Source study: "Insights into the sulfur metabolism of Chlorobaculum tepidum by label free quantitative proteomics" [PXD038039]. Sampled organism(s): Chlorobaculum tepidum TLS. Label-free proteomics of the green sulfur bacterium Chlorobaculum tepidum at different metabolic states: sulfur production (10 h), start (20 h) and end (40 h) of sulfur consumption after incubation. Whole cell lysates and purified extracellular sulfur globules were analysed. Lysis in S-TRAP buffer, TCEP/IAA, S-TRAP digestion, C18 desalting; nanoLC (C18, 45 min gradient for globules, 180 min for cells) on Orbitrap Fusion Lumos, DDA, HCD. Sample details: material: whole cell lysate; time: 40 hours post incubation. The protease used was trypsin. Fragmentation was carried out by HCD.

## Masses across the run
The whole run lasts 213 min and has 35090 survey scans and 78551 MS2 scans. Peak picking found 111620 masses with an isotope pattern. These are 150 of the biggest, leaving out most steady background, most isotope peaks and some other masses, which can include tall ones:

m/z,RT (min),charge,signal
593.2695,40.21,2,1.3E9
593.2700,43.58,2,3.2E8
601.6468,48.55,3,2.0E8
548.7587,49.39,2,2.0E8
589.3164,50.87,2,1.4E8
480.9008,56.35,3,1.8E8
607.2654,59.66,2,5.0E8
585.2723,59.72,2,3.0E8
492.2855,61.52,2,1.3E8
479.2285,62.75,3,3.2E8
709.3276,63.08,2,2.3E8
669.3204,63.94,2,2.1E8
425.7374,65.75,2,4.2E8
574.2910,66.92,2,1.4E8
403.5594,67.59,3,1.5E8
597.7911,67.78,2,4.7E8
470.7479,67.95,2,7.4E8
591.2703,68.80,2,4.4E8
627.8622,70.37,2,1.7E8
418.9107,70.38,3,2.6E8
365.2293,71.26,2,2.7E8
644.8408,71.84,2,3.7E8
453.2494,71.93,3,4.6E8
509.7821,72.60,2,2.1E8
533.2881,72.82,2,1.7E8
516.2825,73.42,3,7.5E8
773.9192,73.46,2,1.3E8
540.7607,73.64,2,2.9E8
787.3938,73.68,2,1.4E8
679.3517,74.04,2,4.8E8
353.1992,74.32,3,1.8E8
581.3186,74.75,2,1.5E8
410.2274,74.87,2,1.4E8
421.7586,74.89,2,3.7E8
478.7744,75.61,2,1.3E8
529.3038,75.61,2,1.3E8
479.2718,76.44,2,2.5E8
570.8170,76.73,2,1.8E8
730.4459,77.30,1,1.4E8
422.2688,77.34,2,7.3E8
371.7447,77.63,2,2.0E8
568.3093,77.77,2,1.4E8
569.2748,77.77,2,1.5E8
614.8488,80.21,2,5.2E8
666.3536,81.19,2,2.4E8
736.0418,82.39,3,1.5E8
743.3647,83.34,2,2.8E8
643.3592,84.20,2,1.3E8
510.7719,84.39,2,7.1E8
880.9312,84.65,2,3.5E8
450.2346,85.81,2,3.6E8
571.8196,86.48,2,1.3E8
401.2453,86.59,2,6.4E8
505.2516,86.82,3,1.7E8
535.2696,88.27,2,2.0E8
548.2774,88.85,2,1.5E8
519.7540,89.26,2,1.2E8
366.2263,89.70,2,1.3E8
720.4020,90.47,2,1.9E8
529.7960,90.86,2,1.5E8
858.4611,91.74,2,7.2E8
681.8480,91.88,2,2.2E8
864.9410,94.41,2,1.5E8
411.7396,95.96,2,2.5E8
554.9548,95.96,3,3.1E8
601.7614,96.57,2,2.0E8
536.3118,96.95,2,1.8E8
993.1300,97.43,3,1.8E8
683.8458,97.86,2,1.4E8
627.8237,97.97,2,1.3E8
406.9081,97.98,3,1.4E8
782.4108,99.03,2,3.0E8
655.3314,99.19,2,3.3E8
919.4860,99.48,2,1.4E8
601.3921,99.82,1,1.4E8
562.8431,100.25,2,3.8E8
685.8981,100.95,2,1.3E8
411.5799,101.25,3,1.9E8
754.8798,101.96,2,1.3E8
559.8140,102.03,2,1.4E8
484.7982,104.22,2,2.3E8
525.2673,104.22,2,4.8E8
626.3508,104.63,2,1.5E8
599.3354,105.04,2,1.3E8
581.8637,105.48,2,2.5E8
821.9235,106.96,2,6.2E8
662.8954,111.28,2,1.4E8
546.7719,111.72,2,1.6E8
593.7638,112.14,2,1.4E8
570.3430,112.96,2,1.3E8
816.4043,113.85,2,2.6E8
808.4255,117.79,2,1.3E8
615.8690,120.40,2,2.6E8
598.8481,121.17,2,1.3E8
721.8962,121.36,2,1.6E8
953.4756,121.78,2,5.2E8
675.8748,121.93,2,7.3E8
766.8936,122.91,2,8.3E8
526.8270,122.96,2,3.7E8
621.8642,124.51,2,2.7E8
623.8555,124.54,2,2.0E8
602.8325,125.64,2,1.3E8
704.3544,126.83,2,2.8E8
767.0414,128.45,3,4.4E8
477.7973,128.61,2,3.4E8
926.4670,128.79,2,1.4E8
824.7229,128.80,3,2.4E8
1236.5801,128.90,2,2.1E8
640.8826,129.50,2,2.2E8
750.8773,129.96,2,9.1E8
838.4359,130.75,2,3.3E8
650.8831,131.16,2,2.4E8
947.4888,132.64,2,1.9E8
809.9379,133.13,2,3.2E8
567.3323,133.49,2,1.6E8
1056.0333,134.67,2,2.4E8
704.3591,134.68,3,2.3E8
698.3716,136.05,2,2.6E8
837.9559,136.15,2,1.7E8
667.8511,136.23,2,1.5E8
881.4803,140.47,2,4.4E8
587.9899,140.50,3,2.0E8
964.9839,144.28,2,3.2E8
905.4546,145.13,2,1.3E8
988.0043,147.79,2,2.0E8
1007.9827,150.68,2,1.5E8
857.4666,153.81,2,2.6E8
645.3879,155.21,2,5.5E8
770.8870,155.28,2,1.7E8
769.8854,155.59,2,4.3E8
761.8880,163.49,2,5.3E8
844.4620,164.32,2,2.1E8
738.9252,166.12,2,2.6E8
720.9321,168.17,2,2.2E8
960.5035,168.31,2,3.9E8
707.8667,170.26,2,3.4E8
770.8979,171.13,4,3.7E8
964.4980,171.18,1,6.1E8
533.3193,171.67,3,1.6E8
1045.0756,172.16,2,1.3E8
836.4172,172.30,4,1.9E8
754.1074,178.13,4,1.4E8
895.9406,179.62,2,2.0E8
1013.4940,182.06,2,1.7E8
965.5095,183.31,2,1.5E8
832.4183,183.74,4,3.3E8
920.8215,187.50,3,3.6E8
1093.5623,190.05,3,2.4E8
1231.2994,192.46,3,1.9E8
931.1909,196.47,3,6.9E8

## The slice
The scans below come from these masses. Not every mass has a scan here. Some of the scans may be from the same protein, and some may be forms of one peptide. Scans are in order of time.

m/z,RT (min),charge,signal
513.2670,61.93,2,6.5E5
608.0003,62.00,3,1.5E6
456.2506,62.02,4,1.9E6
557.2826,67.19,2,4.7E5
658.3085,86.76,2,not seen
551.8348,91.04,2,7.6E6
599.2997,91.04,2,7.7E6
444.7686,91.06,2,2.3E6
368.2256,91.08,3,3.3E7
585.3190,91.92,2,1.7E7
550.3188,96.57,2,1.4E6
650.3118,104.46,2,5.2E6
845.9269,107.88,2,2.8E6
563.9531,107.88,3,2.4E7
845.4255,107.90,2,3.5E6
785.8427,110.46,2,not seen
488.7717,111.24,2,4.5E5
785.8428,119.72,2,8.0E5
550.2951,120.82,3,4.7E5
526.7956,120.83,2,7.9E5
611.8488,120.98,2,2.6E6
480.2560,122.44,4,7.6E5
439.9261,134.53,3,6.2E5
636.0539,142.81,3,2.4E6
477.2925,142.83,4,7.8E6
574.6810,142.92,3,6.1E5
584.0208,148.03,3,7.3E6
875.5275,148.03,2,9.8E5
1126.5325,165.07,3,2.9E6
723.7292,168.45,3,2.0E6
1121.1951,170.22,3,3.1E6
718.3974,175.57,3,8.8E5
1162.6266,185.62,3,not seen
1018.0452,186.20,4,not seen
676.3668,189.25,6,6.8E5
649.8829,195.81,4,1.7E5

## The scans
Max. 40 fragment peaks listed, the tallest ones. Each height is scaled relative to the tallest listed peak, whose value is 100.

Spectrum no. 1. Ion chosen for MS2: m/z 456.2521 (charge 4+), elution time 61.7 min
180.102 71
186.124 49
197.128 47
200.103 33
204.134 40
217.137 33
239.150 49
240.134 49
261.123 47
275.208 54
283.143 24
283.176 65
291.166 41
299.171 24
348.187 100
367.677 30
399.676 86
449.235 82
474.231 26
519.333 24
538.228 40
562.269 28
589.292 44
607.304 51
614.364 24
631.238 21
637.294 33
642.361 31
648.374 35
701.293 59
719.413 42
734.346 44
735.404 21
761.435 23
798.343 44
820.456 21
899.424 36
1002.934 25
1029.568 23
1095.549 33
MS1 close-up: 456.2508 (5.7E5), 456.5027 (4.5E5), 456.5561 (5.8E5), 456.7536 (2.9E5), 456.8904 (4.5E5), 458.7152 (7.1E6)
Assigned peaks: {"348.187": "y4", "449.235": "y5", "283.176": "int KPG", "607.304": "y7", "186.124": "y2-H2O", "589.292": "y7-H2O", "291.166": "y3", "204.134": "y2", "899.424": "y9-H2O", "1095.549": "y11-H2O", "642.361": "int PGKPVY", "299.171": "b3"}
Putative peptide: VAQKPGKPVYFGTTGSGK
Estimated confidence: 90%
Source protein: Molybdopterin molybdenumtransferase (moeA, Q8KCT1)

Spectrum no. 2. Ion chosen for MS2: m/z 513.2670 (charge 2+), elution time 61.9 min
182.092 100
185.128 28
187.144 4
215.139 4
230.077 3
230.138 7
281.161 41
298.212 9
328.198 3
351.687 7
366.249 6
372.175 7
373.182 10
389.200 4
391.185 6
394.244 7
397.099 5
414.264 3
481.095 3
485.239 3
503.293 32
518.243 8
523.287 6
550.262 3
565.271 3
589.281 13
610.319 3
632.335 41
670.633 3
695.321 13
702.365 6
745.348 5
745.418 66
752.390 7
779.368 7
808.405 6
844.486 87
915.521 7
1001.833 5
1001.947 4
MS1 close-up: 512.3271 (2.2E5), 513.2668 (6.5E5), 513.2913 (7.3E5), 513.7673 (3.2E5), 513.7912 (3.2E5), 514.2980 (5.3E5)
Assigned peaks: no ion series assigned
Putative peptide: no confident match

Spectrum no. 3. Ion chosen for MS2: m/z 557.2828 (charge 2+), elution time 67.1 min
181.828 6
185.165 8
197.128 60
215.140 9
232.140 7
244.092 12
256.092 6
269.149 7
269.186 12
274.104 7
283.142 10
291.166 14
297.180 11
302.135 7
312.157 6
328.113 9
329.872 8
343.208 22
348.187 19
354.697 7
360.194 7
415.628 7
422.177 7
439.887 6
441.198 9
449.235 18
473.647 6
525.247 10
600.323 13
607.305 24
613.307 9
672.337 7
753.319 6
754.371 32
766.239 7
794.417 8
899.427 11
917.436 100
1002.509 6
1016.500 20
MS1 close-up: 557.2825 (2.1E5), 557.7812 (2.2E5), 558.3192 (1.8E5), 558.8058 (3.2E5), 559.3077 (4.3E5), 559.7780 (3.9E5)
Against scan 1, this peptide measures about 708.43 Da lighter. The peaks in common include that scan's y3, y4, y5 and y7.
Assigned peaks: {"917.436": "y9", "197.128": "b2", "754.371": "y8", "607.305": "y7", "1016.500": "y10", "348.187": "y4", "449.235": "y5", "291.166": "y3", "899.427": "y9-H2O", "360.194": "b3"}
Putative peptide: PVYFGTTGSGK
Estimated confidence: 99%
Source protein: Molybdopterin molybdenumtransferase (moeA, Q8KCT1)

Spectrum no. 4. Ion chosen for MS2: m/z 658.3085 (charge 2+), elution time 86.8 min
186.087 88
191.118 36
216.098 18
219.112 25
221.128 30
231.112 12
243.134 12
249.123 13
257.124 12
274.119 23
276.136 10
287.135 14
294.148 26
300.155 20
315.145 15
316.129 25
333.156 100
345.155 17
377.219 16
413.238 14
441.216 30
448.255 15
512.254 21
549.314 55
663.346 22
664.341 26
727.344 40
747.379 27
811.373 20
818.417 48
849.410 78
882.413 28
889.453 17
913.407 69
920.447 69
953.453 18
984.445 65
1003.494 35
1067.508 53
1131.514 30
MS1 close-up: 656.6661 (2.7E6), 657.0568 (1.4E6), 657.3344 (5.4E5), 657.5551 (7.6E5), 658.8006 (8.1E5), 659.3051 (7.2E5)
Assigned peaks: {"549.314": "y5", "818.417": "y8-CH4SO", "1003.494": "y10-CH4SO", "221.128": "a2", "882.413": "y8", "747.379": "y7-CH4SO", "664.341": "y6", "811.373": "y7", "953.453": "y9", "889.453": "y9-CH4SO", "345.155": "b3-H2O", "287.135": "int TNA", "249.123": "b2", "231.112": "b2-H2O", "257.124": "int NAA", "276.136": "int GFA"}
Putative peptide: FTNAAM[Oxidation]DGFAVR
Estimated confidence: 99%
Source protein: Molybdopterin molybdenumtransferase (moeA, Q8KCT1)
Likely also present: NAFAGESQAFM[Oxidation]K [z=2] - b2 186.087, y2 294.148, b3 333.156, y3 441.216, y4 512.254, y6 727.344, y8 913.407, y9 984.445, y10 1131.514

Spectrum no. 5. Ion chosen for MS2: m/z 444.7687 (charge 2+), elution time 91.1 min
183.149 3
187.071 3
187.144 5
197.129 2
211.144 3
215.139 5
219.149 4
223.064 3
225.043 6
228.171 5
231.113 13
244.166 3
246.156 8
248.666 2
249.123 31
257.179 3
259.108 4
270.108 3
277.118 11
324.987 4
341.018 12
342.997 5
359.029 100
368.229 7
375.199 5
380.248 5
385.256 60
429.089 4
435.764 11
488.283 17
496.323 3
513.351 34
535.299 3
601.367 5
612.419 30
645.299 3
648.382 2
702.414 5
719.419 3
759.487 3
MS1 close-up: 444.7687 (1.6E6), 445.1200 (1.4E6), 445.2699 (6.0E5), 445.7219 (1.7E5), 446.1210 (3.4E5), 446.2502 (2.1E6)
Assigned peaks: {"385.256": "y3", "513.351": "y4", "249.123": "a2", "612.419": "y5", "277.118": "b2", "435.764": "p-H2O(2+)", "368.229": "y3-NH3", "380.248": "y6(2+)", "228.171": "int VK", "259.108": "b2-H2O", "211.144": "int PL", "759.487": "y6", "257.179": "y4(2+)", "183.149": "int PL-CO", "496.323": "y4-NH3", "248.666": "y4-NH3(2+)"}
Putative peptide: EFVKPLR
Estimated confidence: 95%
Source protein: Pyridoxine 5'-phosphate synthase (pdxJ, Q8KFJ5)

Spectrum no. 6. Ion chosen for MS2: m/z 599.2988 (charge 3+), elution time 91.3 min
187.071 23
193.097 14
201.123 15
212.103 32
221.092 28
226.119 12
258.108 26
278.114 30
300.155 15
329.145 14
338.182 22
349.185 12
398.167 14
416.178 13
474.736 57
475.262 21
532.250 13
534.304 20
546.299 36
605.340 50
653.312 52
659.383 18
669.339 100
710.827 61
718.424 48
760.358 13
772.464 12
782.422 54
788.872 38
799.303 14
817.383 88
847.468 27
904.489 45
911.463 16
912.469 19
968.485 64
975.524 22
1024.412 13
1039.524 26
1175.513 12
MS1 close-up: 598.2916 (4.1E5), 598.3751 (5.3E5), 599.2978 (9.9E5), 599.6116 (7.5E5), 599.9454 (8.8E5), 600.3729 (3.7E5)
Assigned peaks: {"546.299": "y6", "475.262": "y5", "659.383": "y7", "799.303": "b7", "1024.412": "b10", "772.464": "y8"}
Putative peptide: HAGEEM[Oxidation]QPGALLAAAGTR
Estimated confidence: 90%
Source protein: Molybdopterin molybdenumtransferase (moeA, Q8KCT1)
Likely also present: ASAGEIAM[Oxidation]LYR [z=2] - y2 338.182, b5 416.178, y5 669.339, y6 782.422, y7 911.463, y8 968.485, y9 1039.524

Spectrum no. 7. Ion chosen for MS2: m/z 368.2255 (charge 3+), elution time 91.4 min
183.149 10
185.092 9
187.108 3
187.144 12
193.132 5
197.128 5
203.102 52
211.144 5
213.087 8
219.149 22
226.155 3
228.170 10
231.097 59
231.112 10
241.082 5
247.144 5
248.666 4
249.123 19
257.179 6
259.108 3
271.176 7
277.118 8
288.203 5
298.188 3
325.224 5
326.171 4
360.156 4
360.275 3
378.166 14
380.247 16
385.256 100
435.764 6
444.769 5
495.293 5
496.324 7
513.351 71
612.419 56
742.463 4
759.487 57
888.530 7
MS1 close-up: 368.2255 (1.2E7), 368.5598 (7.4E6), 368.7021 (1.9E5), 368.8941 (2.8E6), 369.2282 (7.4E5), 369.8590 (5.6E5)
Against scan 5, this peptide measures about 214.13 Da heavier. The two peak together, so the shorter may have broken off the longer in the ion source. Recurring here: scan 5's y3, y4, y4(2+), y5, y6 and y6(2+).
Assigned peaks: {"385.256": "y3", "513.351": "y4", "231.097": "int TE", "759.487": "y6", "612.419": "y5", "203.102": "int TE-CO", "219.149": "int FV-CO", "249.123": "int EF-CO", "380.247": "y6(2+)", "378.166": "int TEF", "187.144": "a2", "228.170": "int VK", "183.149": "int PL-CO", "277.118": "int EF", "213.087": "int TE-H2O", "496.324": "y4-NH3", "888.530": "y7", "271.176": "y2-NH3", "435.764": "y7-H2O(2+)", "257.179": "y4(2+)", "197.128": "b2-H2O", "193.132": "y3(2+)", "288.203": "y2", "495.293": "y8(2+)", "211.144": "int PL", "247.144": "int FV", "444.769": "y7(2+)", "325.224": "int VKP", "742.463": "y6-NH3", "326.171": "b3-H2O", "248.666": "y4-NH3(2+)", "360.156": "int TEF-H2O", "259.108": "int EF-H2O", "226.155": "int KP"}
Putative peptide: LTEFVKPLR
Estimated confidence: 99%
Source protein: Pyridoxine 5'-phosphate synthase (pdxJ, Q8KFJ5)

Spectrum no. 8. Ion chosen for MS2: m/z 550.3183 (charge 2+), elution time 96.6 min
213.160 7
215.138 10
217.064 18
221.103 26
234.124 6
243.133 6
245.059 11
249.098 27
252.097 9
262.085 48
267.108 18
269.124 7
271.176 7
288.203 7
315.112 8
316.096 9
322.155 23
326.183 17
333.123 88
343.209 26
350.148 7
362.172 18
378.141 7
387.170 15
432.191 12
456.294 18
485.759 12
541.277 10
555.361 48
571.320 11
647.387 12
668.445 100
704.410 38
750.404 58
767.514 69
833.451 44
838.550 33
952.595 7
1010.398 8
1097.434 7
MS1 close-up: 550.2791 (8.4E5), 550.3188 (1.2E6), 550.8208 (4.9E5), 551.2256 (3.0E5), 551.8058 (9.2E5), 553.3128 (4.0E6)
Assigned peaks: {"668.445": "y6", "333.123": "b3", "767.514": "y7", "555.361": "y5", "262.085": "b2", "838.550": "y8", "343.209": "y3", "456.294": "y4", "326.183": "y3-NH3", "432.191": "b4", "245.059": "b2-NH3", "316.096": "b3-NH3", "315.112": "b3-H2O", "269.124": "b3-CH4SO", "952.595": "y9", "213.160": "int VI"}
Putative peptide: M[Oxidation]NAVIVIPAR
Estimated confidence: 99%
Source protein: 3-deoxy-manno-octulosonate cytidylyltransferase (kdsB, Q8KBF7)

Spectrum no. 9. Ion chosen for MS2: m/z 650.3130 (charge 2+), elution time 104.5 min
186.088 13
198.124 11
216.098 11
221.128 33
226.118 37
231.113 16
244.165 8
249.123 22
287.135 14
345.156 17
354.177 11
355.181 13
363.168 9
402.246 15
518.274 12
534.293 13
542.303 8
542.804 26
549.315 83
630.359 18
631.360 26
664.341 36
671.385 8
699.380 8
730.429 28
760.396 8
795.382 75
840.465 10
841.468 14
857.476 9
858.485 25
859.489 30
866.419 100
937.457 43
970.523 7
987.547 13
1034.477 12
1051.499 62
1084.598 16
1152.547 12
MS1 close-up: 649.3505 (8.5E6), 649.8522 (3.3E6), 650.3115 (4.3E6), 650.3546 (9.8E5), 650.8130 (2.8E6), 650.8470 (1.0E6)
Compared with scan 4, the neutral mass is about 15.99 Da lighter. Recurring here: scan 4's b2, y5 and y6. Moved by the same mass: scan 4's y7 to 795.382, y8 to 866.419, y9 to 937.457.
Assigned peaks: {"866.419": "y8", "549.315": "y5", "795.382": "y7", "1051.499": "y10", "937.457": "y9", "664.341": "y6", "221.128": "a2", "249.123": "b2", "345.156": "b3-H2O", "231.113": "b2-H2O", "287.135": "int TNA", "186.088": "int NA", "1034.477": "y10-NH3", "1152.547": "y11", "216.098": "int TN", "363.168": "b3"}
Putative peptide: FTNAAMDGFAVR
Estimated confidence: 99%
Source protein: Molybdopterin molybdenumtransferase (moeA, Q8KCT1)

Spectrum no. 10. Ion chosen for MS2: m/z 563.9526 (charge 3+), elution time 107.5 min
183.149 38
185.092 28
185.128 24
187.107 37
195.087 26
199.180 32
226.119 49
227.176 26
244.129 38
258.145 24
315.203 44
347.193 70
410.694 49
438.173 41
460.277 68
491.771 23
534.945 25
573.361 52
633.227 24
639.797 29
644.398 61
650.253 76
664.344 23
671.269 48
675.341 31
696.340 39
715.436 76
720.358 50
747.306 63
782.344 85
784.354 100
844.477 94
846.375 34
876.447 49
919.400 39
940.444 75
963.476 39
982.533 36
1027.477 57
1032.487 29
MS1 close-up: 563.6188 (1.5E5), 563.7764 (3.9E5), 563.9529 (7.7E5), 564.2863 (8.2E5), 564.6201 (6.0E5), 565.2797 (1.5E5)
Assigned peaks: {"844.477": "y8", "650.253": "b6", "715.436": "y7", "347.193": "y3", "460.277": "y4", "747.306": "b7", "644.398": "y6", "573.361": "y5", "438.173": "b4", "846.375": "b8", "633.227": "b6-NH3", "258.145": "y2-H2O"}
Putative peptide: NEGHPDPVEAALLAEK
Estimated confidence: 99%
Source protein: Pyridoxine 5'-phosphate synthase (pdxJ, Q8KFJ5)

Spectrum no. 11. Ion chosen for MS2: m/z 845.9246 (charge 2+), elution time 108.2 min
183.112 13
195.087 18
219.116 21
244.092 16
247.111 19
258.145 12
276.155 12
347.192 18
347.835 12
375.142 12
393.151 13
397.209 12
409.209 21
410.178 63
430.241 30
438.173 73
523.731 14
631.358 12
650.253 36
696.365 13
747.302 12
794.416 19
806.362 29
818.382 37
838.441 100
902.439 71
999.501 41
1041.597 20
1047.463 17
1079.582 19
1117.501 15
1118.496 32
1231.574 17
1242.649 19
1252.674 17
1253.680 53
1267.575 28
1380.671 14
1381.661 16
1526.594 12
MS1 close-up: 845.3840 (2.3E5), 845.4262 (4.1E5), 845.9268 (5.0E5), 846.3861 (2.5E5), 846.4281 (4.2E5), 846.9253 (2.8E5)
Assigned peaks: {"438.173": "b4", "410.178": "a4", "1253.680": "y12 isotope", "650.253": "b6", "1118.496": "b11 isotope", "409.209": "int PDPV", "347.192": "y3", "1252.674": "y12", "244.092": "b2", "1117.501": "b11", "523.731": "b10(2+)", "258.145": "y2-H2O", "276.155": "y2", "397.209": "int PVEA", "747.302": "b7"}
Putative peptide: NEGHPDPVEAALLAEK as its M+1 isotope
Estimated confidence: 99%
Source protein: Pyridoxine 5'-phosphate synthase (pdxJ, Q8KFJ5)

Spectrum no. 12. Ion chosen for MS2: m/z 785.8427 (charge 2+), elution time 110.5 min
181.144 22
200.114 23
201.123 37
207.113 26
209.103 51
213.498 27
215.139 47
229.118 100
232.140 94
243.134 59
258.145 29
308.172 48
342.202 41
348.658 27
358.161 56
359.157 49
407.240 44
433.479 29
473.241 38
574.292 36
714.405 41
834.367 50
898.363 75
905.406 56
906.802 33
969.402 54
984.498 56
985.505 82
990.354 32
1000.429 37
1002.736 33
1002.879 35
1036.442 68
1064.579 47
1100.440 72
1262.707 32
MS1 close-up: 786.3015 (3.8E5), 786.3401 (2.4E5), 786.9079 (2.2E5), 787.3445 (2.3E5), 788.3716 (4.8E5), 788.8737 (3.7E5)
Assigned peaks: {"229.118": "b2", "898.363": "y7", "1100.440": "y9", "1036.442": "y9-CH4SO", "905.406": "b8", "358.161": "int DLE", "969.402": "y8", "834.367": "y7-CH4SO", "342.202": "b3", "201.123": "a2", "258.145": "y2-NH3"}
Putative peptide: LDLEMAMTDEM[Oxidation]QK
Estimated confidence: 65%
Other contenders: LDLEMAM[Oxidation]TDEMQK (prob. 35%)
The peaks do not settle the modification site.
Source protein: Pyridoxine 5'-phosphate synthase (pdxJ, Q8KFJ5)

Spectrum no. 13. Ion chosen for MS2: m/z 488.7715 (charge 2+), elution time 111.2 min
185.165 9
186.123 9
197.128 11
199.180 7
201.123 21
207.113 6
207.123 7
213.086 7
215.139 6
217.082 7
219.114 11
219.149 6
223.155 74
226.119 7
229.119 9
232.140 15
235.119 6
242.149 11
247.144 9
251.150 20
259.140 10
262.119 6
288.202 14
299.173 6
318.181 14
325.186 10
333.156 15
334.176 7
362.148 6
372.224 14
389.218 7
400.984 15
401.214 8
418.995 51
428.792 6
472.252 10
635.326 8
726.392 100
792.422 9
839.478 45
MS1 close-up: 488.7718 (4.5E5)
Assigned peaks: {"726.392": "y6", "223.155": "a2", "839.478": "y7", "251.150": "b2", "334.176": "int GLY"}
Putative peptide: HIGLYAFR
Estimated confidence: 80%
Source protein: 3-deoxy-manno-octulosonate cytidylyltransferase (kdsB, Q8KBF7), if the peptide is right

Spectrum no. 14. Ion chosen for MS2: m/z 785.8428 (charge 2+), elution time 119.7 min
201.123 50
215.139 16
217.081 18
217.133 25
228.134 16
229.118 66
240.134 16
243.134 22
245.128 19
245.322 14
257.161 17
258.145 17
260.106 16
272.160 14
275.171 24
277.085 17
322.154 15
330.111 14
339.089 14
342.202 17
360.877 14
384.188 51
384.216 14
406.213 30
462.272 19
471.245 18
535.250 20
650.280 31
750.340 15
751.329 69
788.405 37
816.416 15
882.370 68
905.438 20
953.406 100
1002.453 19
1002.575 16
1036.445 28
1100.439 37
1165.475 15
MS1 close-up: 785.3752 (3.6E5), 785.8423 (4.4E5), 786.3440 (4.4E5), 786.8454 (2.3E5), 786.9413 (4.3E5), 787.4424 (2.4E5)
Assigned peaks: {"953.406": "y8", "751.329": "y6", "882.370": "y7", "229.118": "b2", "201.123": "a2", "1100.439": "y9", "650.280": "y5", "406.213": "y3", "1036.445": "y9-CH4SO", "275.171": "y2", "243.134": "int LE", "535.250": "y4", "217.081": "int TD", "471.245": "b4", "257.161": "y2-H2O", "342.202": "b3", "258.145": "y2-NH3", "277.085": "int EM[Oxidation]", "215.139": "int LE-CO", "260.106": "int MQ", "1165.475": "b10"}
Putative peptide: LDLEM[Oxidation]AMTDEMQK
Estimated confidence: 99%
Source protein: Pyridoxine 5'-phosphate synthase (pdxJ, Q8KFJ5)

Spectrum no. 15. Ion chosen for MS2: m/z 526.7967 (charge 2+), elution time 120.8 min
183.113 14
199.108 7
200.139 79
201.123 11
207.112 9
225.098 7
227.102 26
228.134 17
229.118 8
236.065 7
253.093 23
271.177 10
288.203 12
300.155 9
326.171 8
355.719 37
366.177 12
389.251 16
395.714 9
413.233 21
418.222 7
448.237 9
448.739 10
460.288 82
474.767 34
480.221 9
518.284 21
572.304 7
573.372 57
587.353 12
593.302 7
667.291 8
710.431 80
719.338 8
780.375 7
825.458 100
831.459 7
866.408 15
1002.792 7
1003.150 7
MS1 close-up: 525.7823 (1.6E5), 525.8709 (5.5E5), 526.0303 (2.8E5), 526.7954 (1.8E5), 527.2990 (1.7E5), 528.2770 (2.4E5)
Assigned peaks: {"825.458": "y7", "460.288": "y4", "710.431": "y6", "200.139": "a2", "573.372": "y5", "355.719": "y6(2+)", "253.093": "int DH", "518.284": "p-NH3(2+)", "413.233": "y7(2+)", "228.134": "b2", "389.251": "y3", "288.203": "y2", "366.177": "int IDH", "201.123": "int ID-CO", "271.177": "y2-NH3", "480.221": "b4", "229.118": "int ID", "593.302": "b5", "225.098": "int DH-CO"}
Putative peptide: NIDHIATLR
Estimated confidence: 99%
Source protein: Pyridoxine 5'-phosphate synthase (pdxJ, Q8KFJ5)

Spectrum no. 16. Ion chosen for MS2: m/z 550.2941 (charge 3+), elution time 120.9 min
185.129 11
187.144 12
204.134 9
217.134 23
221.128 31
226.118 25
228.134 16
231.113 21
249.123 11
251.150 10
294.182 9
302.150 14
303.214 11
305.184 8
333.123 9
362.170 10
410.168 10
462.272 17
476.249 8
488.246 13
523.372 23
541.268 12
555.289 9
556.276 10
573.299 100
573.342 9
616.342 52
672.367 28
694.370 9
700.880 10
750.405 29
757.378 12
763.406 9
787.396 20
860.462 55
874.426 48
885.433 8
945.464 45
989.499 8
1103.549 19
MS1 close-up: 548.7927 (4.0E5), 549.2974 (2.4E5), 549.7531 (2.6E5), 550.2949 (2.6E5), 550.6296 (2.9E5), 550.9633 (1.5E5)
Assigned peaks: {"860.462": "y7", "616.342": "y5", "221.128": "a2", "231.113": "b2-H2O", "1103.549": "y9", "302.150": "b3-H2O", "249.123": "b2", "303.214": "y2", "700.880": "y12(2+)", "763.406": "y6", "989.499": "y8"}
Putative peptide: FTALLNEPFPTDRK
Estimated confidence: 99%
Source protein: Molybdopterin molybdenumtransferase (moeA, Q8KCT1)

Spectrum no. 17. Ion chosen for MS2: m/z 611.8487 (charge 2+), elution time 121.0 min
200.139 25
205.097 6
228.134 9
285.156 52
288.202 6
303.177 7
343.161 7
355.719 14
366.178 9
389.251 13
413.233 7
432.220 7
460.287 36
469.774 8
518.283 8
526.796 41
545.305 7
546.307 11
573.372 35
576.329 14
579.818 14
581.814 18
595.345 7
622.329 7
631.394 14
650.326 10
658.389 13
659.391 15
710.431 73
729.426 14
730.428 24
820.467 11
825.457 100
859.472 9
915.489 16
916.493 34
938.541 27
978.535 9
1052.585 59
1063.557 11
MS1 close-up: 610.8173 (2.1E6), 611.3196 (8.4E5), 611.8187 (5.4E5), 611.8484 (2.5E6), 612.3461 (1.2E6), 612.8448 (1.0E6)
Compared with scan 15, the neutral mass is about 170.10 Da heavier. Recurring here: scan 15's y2, y3, y4, y5, y6, y6(2+), y7 and y7(2+). Shifted by that mass: that scan's b4 to 650.326 (b6 here).
Assigned peaks: {"825.457": "y7", "710.431": "y6", "1052.585": "y9", "285.156": "b3", "526.796": "y9(2+)", "460.287": "y4", "573.372": "y5", "938.541": "y8", "200.139": "int NI-CO", "576.329": "y10(2+)", "355.719": "y6(2+)", "389.251": "y3", "650.326": "b6", "228.134": "int NI", "366.178": "int IDH", "469.774": "y8(2+)", "518.283": "y9-NH3(2+)", "622.329": "a6", "413.233": "y7(2+)", "343.161": "int NID", "288.202": "y2"}
Putative peptide: AVNIDHIATLR
Estimated confidence: 99%
Source protein: Pyridoxine 5'-phosphate synthase (pdxJ, Q8KFJ5)

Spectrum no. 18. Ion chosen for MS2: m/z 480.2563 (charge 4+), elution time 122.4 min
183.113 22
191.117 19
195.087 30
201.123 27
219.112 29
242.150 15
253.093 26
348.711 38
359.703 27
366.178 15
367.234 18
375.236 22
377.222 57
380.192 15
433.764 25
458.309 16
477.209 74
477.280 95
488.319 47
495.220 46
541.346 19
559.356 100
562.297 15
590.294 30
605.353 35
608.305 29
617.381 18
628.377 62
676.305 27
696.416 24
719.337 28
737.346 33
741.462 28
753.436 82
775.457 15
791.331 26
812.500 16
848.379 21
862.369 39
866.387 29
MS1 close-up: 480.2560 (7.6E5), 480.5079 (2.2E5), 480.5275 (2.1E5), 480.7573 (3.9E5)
Assigned peaks: {"559.356": "y5", "477.280": "y9(2+)", "753.436": "y7", "477.209": "b4-H2O", "377.222": "y7(2+)", "488.319": "y4", "495.220": "b4", "348.711": "y6(2+)", "737.346": "b6", "195.087": "int GH", "590.294": "b5-H2O", "608.305": "b5", "866.387": "b7", "719.337": "b6-H2O", "201.123": "int SI", "253.093": "int HD", "433.764": "y8(2+)", "696.416": "y6", "183.113": "int SI-H2O", "375.236": "y3", "848.379": "b7-H2O", "541.346": "y5-H2O", "380.192": "b3", "366.178": "int LHD"}
Putative peptide: ELHDIEEVSIGHAIISR
Estimated confidence: 99%
Source protein: Pyridoxine 5'-phosphate synthase (pdxJ, Q8KFJ5)

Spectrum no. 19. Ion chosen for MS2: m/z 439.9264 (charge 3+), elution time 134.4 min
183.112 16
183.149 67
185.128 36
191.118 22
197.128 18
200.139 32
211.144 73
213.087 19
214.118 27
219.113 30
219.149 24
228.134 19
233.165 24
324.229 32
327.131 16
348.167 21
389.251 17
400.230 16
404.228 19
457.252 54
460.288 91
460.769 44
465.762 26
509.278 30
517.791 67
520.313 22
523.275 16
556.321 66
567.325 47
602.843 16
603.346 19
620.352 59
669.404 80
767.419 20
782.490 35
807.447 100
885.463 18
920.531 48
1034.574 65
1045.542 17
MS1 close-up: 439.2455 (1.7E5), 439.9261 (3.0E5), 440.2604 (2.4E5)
Against scan 17, this peptide measures about 95.07 Da heavier. The peaks in common include scan 17's y3 and y4. Moved by the same mass, divided by the ion's charge: scan 17's y7 to 920.531 (y8 here), y7(2+) to 460.769 (y8(2+) here).
Assigned peaks: {"807.447": "y7", "460.288": "y4", "517.791": "y9(2+)", "1034.574": "y9", "920.531": "y8", "567.325": "y10(2+)", "460.769": "y8(2+)", "185.128": "b2", "509.278": "y9-NH3(2+)", "348.167": "int ID[Dehydrated]H", "404.228": "y7(2+)", "603.346": "y11(2+) isotope", "389.251": "y3", "602.843": "y11(2+)"}
Putative peptide: LAVNID[Dehydrated]HIATLR
Estimated confidence: 85%
Source protein: Pyridoxine 5'-phosphate synthase (pdxJ, Q8KFJ5)

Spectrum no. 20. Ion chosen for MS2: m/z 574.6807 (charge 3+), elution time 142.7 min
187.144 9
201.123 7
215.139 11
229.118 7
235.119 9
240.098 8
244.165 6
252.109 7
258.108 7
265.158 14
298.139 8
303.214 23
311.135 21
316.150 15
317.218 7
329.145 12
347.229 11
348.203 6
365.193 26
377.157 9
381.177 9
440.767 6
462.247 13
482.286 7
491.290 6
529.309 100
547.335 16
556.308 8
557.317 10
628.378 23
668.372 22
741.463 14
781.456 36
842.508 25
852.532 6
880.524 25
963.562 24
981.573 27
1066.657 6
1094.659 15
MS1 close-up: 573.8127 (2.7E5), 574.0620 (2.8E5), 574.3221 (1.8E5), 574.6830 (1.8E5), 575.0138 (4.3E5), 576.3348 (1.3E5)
Assigned peaks: {"529.309": "y4", "781.456": "b7", "981.573": "b9", "842.508": "y7", "880.524": "b8", "963.562": "b9-H2O", "628.378": "y5", "303.214": "y2", "668.372": "b6", "1094.659": "b10", "741.463": "y6", "265.158": "y4(2+)", "215.139": "int TL", "187.144": "int TL-CO", "201.123": "b2", "482.286": "b9-H2O(2+)", "229.118": "int DL", "440.767": "b8(2+)", "1066.657": "a10", "491.290": "b9(2+)", "852.532": "a8"}
Putative peptide: LSVRPDLVTLVPEKR
Estimated confidence: 99%
Source protein: Pyridoxine 5'-phosphate synthase (pdxJ, Q8KFJ5)

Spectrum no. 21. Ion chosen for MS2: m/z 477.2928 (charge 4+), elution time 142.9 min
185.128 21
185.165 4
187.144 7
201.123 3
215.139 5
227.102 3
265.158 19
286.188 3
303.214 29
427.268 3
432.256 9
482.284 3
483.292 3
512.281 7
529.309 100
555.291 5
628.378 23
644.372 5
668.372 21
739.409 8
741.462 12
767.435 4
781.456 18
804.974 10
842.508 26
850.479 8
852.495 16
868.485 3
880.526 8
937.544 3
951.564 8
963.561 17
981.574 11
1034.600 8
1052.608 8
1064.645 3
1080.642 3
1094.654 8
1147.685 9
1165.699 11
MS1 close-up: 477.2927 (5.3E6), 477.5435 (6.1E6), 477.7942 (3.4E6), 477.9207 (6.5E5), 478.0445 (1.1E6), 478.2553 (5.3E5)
Against scan 20, this peptide measures about 184.12 Da heavier. Recurring here: scan 20's y2, y4, y4(2+), y5, y6 and y7. Shifted by that mass: scan 20's b6 to 852.495 (b8 here), b8 to 1064.645 (b10 here), b9 to 1165.699 (b11 here).
Assigned peaks: {"529.309": "y4", "303.214": "y2", "842.508": "y7", "628.378": "y5", "185.128": "b2", "265.158": "y4(2+)", "852.495": "b8", "741.462": "y6", "1165.699": "b11", "804.974": "y14(2+)", "432.256": "y3", "1147.685": "b11-H2O", "512.281": "y4-NH3", "187.144": "int TL-CO", "215.139": "int TL", "286.188": "y2-NH3", "483.292": "b9(2+)", "1064.645": "b10", "227.102": "int PE", "201.123": "int LS"}
Putative peptide: IALSVRPDLVTLVPEKR
Estimated confidence: 99%
Source protein: Pyridoxine 5'-phosphate synthase (pdxJ, Q8KFJ5)

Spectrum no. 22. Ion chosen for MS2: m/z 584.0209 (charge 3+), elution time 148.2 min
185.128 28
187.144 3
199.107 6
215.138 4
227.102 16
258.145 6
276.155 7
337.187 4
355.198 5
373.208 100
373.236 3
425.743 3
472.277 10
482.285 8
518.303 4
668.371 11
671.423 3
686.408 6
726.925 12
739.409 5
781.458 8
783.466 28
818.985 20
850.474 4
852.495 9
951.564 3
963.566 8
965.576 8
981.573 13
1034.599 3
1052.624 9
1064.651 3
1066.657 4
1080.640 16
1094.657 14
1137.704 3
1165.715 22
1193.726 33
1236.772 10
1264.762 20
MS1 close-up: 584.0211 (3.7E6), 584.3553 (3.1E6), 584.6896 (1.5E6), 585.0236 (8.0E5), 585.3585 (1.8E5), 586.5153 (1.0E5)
Relative to scan 21, this peptide measures about 156.10 Da lighter. The peaks in common include scan 21's b2, b8 and b10. Moved by the same mass, divided by the ion's charge: scan 21's y3 to 276.155 (y2 here), y4 to 373.208 (y3 here), y5 to 472.277 (y4 here), y7 to 686.408 (y6 here), y14(2+) to 726.925 (y13(2+) here).
Assigned peaks: {"373.208": "y3", "783.466": "y14(2+)", "185.128": "b2", "818.985": "y15(2+)", "227.102": "int PE", "726.925": "y13(2+)", "472.277": "y4", "852.495": "b8", "965.576": "b9", "276.155": "y2", "199.107": "int PE-CO", "686.408": "y6", "258.145": "y2-H2O", "355.198": "y3-H2O", "215.138": "int TL", "1064.651": "b10", "187.144": "int TL-CO"}
Putative peptide: IALSVRPDLVTLVPEK
Estimated confidence: 99%
Source protein: Pyridoxine 5'-phosphate synthase (pdxJ, Q8KFJ5)

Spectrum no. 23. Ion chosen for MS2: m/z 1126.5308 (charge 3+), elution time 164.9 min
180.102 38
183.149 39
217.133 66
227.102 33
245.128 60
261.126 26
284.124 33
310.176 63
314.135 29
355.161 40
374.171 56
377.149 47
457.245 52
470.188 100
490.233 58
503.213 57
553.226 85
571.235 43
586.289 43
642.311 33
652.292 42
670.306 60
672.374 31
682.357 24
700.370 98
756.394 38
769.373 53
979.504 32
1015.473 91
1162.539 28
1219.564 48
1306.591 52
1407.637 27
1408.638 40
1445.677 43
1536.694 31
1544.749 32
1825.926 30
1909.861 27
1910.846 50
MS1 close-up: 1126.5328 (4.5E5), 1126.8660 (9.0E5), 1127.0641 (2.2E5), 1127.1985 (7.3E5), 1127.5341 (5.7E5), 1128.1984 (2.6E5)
Assigned peaks: {"470.188": "int PEGAD", "700.370": "b7", "1015.473": "y9", "310.176": "y2", "490.233": "b5", "503.213": "int PFEE", "374.171": "int PFE", "457.245": "y3", "1306.591": "y12", "1219.564": "y11", "377.149": "int M[Oxidation]TGA", "571.235": "int PEGADT", "586.289": "y4", "1408.638": "y13 isotope", "355.161": "int PEGA", "756.394": "y6", "284.124": "int PEG", "1536.694": "y14", "672.374": "a7", "1162.539": "y10", "1909.861": "y17", "1407.637": "y13", "261.126": "b2", "682.357": "b7-H2O"}
Putative peptide: IM[Oxidation]TGAPIPEGADTVVPFEETSGFGSDAVEFYK
Estimated confidence: 90%
Source protein: Molybdopterin molybdenumtransferase (moeA, Q8KCT1)

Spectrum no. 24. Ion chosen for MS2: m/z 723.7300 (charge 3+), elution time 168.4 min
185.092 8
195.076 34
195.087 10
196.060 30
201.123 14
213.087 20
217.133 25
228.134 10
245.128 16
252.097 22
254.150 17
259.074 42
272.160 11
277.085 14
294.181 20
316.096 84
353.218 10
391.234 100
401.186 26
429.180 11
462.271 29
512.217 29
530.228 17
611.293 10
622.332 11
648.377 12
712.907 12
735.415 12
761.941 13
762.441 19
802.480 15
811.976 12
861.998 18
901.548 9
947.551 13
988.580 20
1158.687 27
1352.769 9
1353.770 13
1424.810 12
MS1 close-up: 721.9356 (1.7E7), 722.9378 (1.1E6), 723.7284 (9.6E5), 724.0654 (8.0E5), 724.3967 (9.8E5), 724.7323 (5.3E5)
Assigned peaks: {"391.234": "y3", "316.096": "b3-H2O", "259.074": "b2-H2O", "462.271": "y4", "1158.687": "y11", "217.133": "int PF-CO", "294.181": "y2", "988.580": "y9", "213.087": "b2-CH4SO", "762.441": "y15(2+) isotope", "861.998": "y17(2+)", "530.228": "b5-H2O", "254.150": "int GLT-H2O", "245.128": "int PF", "802.480": "y7", "201.123": "int TV", "277.085": "b2", "1353.770": "y13 isotope", "761.941": "y15(2+)", "648.377": "y12(2+)", "272.160": "int GLT", "429.180": "b4-H2O", "228.134": "int LN", "195.087": "int GH", "1352.769": "y13", "901.548": "y8"}
Putative peptide: EM[Oxidation]GLTVVAGHGLSVLNIAPFK
Estimated confidence: 99%
Source protein: Pyridoxine 5'-phosphate synthase (pdxJ, Q8KFJ5)

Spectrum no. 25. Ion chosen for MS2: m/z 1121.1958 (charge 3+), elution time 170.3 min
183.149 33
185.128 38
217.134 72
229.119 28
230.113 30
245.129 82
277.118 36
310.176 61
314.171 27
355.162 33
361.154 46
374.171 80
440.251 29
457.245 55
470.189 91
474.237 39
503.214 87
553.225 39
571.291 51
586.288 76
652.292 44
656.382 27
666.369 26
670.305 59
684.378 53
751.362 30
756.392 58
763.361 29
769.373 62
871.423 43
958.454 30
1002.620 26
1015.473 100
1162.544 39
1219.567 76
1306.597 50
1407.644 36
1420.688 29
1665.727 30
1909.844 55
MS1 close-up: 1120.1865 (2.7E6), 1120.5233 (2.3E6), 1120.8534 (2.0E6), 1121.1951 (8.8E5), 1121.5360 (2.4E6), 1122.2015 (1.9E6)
Relative to scan 23, the neutral mass is about 16.01 Da lighter. Recurring here: scan 23's y4, y6, y9, y10, y11, y12, y13 and y17. Shifted by that mass: scan 23's b2 to 245.129, b5 to 474.237, b7 to 684.378.
Assigned peaks: {"1015.473": "y9", "470.189": "int PEGAD", "503.214": "int PFEE", "245.129": "b2", "374.171": "int PFE", "586.288": "y4", "1219.567": "y11", "217.134": "a2", "310.176": "y2", "756.392": "y6", "1909.844": "y17", "457.245": "y3", "684.378": "b7", "571.291": "b6", "1306.597": "y12", "361.154": "int MTGA", "871.423": "y7", "1162.544": "y10", "474.237": "b5", "277.118": "int FE", "1407.644": "y13", "355.162": "int PEGA", "958.454": "y8", "230.113": "int TGA", "1665.727": "y15", "229.119": "int VE", "656.382": "a7", "666.369": "b7-H2O"}
Putative peptide: IMTGAPIPEGADTVVPFEETSGFGSDAVEFYK
Estimated confidence: 99%
Source protein: Molybdopterin molybdenumtransferase (moeA, Q8KCT1)

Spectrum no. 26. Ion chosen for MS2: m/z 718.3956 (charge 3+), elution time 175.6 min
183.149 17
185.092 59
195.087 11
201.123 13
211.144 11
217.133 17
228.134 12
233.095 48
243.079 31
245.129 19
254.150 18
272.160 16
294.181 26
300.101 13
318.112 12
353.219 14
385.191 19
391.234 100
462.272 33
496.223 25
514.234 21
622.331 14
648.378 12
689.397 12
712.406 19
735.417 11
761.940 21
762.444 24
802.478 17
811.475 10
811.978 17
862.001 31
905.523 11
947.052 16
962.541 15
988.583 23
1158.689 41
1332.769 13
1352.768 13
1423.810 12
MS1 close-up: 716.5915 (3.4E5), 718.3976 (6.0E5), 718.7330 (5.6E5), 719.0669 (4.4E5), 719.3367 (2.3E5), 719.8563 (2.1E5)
Relative to scan 24, the neutral mass is about 16.00 Da lighter. Recurring here: scan 24's y4, y7, y9, y11, y12(2+), y13, y15(2+) and y17(2+).
Assigned peaks: {"391.234": "y3", "233.095": "a2", "1158.689": "y11", "462.272": "y4", "862.001": "y17(2+)", "243.079": "b2-H2O", "294.181": "y2", "762.444": "y15(2+) isotope", "988.583": "y9", "514.234": "b5-H2O", "761.940": "y15(2+)", "712.406": "y14(2+)", "245.129": "int PF", "254.150": "int GLT-H2O", "811.978": "y16(2+) isotope", "217.133": "int PF-CO", "802.478": "y7", "272.160": "int GLT", "947.052": "y19(2+)", "300.101": "b3-H2O", "1352.768": "y13", "201.123": "int TV", "648.378": "y12(2+)", "689.397": "y6", "318.112": "b3", "228.134": "int LN", "1423.810": "y14", "195.087": "int GH", "811.475": "y16(2+)"}
Putative peptide: EMGLTVVAGHGLSVLNIAPFK
Estimated confidence: 99%
Source protein: Pyridoxine 5'-phosphate synthase (pdxJ, Q8KFJ5)

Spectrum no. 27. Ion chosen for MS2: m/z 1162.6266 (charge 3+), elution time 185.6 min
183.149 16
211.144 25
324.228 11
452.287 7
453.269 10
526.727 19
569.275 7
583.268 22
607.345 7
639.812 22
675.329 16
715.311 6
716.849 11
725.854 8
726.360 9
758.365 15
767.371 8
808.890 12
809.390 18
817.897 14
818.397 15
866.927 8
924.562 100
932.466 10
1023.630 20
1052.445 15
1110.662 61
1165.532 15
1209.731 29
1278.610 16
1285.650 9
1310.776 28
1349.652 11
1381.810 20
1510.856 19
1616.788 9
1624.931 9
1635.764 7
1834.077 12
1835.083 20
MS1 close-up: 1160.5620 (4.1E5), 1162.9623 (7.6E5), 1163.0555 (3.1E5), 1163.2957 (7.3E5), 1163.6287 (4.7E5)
Assigned peaks: {"924.562": "y8", "1110.662": "y10", "1209.731": "y11", "1310.776": "y12", "211.144": "int PL", "583.268": "b10(2+)", "639.812": "b11(2+)", "1381.810": "y13", "1023.630": "y9", "1835.083": "y17 isotope", "526.727": "b9(2+)", "1510.856": "y14", "675.329": "b12(2+)", "1278.610": "b11", "183.149": "int PL-CO", "1165.532": "b10", "818.397": "b15-H2O(2+) isotope", "1052.445": "b9", "817.897": "b15-H2O(2+)", "1834.077": "y17", "716.849": "b13-H2O(2+)", "324.228": "int PLI", "1349.652": "b12", "453.269": "int PLIE", "1285.650": "b12-CH4SO", "726.360": "b13(2+) isotope", "767.371": "b14-H2O(2+)", "725.854": "b13(2+)", "452.287": "int PLLQ", "715.311": "b6"}
Putative peptide: M[Oxidation]TTVHEAHEIIATTTPLIEATVSVPLLQLQGR
Estimated confidence: 85%
Source protein: Molybdopterin molybdenumtransferase (moeA, Q8KCT1)

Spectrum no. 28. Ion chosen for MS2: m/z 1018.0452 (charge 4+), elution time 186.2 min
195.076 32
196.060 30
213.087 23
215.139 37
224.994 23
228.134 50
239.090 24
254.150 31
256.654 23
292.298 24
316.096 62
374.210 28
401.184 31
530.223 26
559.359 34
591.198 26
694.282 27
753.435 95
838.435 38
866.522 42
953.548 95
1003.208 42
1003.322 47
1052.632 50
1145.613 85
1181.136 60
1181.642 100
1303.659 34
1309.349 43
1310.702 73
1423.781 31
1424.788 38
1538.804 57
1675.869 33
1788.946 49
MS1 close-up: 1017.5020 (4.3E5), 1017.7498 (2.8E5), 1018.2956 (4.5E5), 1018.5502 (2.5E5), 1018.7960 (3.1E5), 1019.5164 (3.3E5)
Assigned peaks: {"1181.642": "y11", "953.548": "y9", "753.435": "y7", "1145.613": "y20(2+)", "1310.702": "y12", "316.096": "b3-H2O", "1181.136": "y21(2+)", "1538.804": "y14", "1052.632": "y10", "228.134": "int LN", "1788.946": "y16", "866.522": "y8", "838.435": "y15(2+)", "1424.788": "y13 isotope", "215.139": "int LT", "559.359": "y5", "1675.869": "y15", "1423.781": "y13", "530.223": "b5-H2O", "213.087": "b2-CH4SO"}
Putative peptide: EM[Oxidation]GLTVVAGHGLSVLNIAPFKELHDIEEVSIGHAIISR as its M+1 isotope
Estimated confidence: 85%
Source protein: Pyridoxine 5'-phosphate synthase (pdxJ, Q8KFJ5)

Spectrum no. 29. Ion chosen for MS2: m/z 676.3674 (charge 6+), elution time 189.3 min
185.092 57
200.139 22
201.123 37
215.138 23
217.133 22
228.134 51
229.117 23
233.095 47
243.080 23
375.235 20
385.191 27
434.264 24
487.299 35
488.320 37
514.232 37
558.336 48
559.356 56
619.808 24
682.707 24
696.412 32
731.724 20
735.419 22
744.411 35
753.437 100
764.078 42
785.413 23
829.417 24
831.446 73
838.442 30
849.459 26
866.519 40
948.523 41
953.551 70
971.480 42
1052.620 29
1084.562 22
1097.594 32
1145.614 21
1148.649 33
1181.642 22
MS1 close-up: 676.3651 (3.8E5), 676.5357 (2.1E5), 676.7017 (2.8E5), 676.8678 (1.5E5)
Assigned peaks: {"753.437": "y7", "953.551": "y9", "559.356": "y5", "228.134": "int LN", "233.095": "a2", "764.078": "y20(3+)", "866.519": "y8", "488.320": "y4", "201.123": "int TV", "514.232": "b5-H2O", "696.412": "y6", "838.442": "y15(2+)", "1052.620": "y10", "682.707": "y18(3+)", "243.080": "b2-H2O", "215.138": "int LT", "229.117": "int DI", "735.419": "y7-H2O", "200.139": "int LN-CO", "1145.614": "y20(2+)", "375.235": "y3", "731.724": "y19(3+)"}
Putative peptide: EMGLTVVAGHGLSVLNIAPFKELHDIEEVSIGHAIISR as its M+1 isotope
Estimated confidence: 85%
Source protein: Pyridoxine 5'-phosphate synthase (pdxJ, Q8KFJ5)

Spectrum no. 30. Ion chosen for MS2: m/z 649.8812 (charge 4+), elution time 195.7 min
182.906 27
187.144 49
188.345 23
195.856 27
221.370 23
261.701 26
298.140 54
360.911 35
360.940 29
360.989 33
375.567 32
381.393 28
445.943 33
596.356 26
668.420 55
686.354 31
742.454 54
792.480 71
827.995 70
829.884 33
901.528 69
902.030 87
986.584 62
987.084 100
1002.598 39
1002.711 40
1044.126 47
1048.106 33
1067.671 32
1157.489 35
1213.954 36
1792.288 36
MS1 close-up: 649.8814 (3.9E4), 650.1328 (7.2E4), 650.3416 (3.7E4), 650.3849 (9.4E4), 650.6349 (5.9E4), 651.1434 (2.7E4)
Assigned peaks: {"987.084": "y18(2+) isotope", "902.030": "y16(2+) isotope", "792.480": "y14(2+)", "827.995": "y15(2+)", "901.528": "y16(2+)", "986.584": "y18(2+)", "668.420": "y12(2+)", "298.140": "int PAE", "187.144": "a2", "445.943": "y12(3+)"}
Putative peptide: ITPAEIGLFATFGIAVALVRRQPR
Estimated confidence: 60%
Source protein: Molybdopterin molybdenumtransferase (moeA, Q8KCT1), if the peptide is right

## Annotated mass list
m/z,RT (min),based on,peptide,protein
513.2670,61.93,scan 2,not assigned,-
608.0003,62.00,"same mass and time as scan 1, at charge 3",VAQKPGKPVYFGTTGSGK,moeA
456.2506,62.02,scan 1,VAQKPGKPVYFGTTGSGK,moeA
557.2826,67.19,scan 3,PVYFGTTGSGK,moeA
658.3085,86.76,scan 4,FTNAAM[Oxidation]DGFAVR,moeA
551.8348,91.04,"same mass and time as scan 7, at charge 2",LTEFVKPLR,pdxJ
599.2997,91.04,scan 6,HAGEEM[Oxidation]QPGALLAAAGTR,moeA
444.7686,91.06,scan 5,EFVKPLR,pdxJ
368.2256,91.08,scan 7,LTEFVKPLR,pdxJ
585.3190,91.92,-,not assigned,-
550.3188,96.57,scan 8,M[Oxidation]NAVIVIPAR,kdsB
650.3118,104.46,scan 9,FTNAAMDGFAVR,moeA
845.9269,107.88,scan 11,NEGHPDPVEAALLAEK as its M+1 isotope,pdxJ
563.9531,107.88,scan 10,NEGHPDPVEAALLAEK,pdxJ
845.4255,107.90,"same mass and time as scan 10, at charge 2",NEGHPDPVEAALLAEK,pdxJ
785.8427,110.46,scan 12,LDLEMAMTDEM[Oxidation]QK (site uncertain),pdxJ
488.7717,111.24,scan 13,HIGLYAFR (uncertain),"kdsB, if the peptide is right"
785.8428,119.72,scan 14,LDLEM[Oxidation]AMTDEMQK,pdxJ
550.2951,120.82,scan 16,FTALLNEPFPTDRK,moeA
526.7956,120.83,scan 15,NIDHIATLR,pdxJ
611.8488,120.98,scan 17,AVNIDHIATLR,pdxJ
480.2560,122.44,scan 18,ELHDIEEVSIGHAIISR,pdxJ
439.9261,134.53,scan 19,LAVNID[Dehydrated]HIATLR,pdxJ
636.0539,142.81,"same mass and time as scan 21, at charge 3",IALSVRPDLVTLVPEKR,pdxJ
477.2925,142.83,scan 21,IALSVRPDLVTLVPEKR,pdxJ
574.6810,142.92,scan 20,LSVRPDLVTLVPEKR,pdxJ
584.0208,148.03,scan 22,IALSVRPDLVTLVPEK,pdxJ
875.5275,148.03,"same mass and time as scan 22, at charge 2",IALSVRPDLVTLVPEK,pdxJ
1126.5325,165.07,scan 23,IM[Oxidation]TGAPIPEGADTVVPFEETSGFGSDAVEFYK,moeA
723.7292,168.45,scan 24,EM[Oxidation]GLTVVAGHGLSVLNIAPFK,pdxJ
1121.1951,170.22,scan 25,IMTGAPIPEGADTVVPFEETSGFGSDAVEFYK,moeA
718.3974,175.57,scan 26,EMGLTVVAGHGLSVLNIAPFK,pdxJ
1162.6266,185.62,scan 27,M[Oxidation]TTVHEAHEIIATTTPLIEATVSVPLLQLQGR,moeA
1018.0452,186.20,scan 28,EM[Oxidation]GLTVVAGHGLSVLNIAPFKELHDIEEVSIGHAIISR as its M+1 isotope,pdxJ
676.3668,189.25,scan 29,EMGLTVVAGHGLSVLNIAPFKELHDIEEVSIGHAIISR as its M+1 isotope,pdxJ
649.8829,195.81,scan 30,ITPAEIGLFATFGIAVALVRRQPR (uncertain),"moeA, if the peptide is right"

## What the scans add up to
- Scans 1, 3, 4, 6, 9, 16, 23, 25 and 27: 7 peptides of Molybdopterin molybdenumtransferase (moeA, Q8KCT1). These scans cover residues 19-50, 65-76, 115-146, 156-173, 295-312 and 348-361 of its 426 residues. Scan 30 may belong here too.
- Scans 5, 7, 10, 11, 12, 14, 15, 17, 18, 19, 20, 21, 22, 24, 26, 28 and 29: 13 peptides of Pyridoxine 5'-phosphate synthase (pdxJ, Q8KFJ5). These scans cover residues 3-14, 18-33, 66-95, 113-121 and 181-218 of its 237 residues.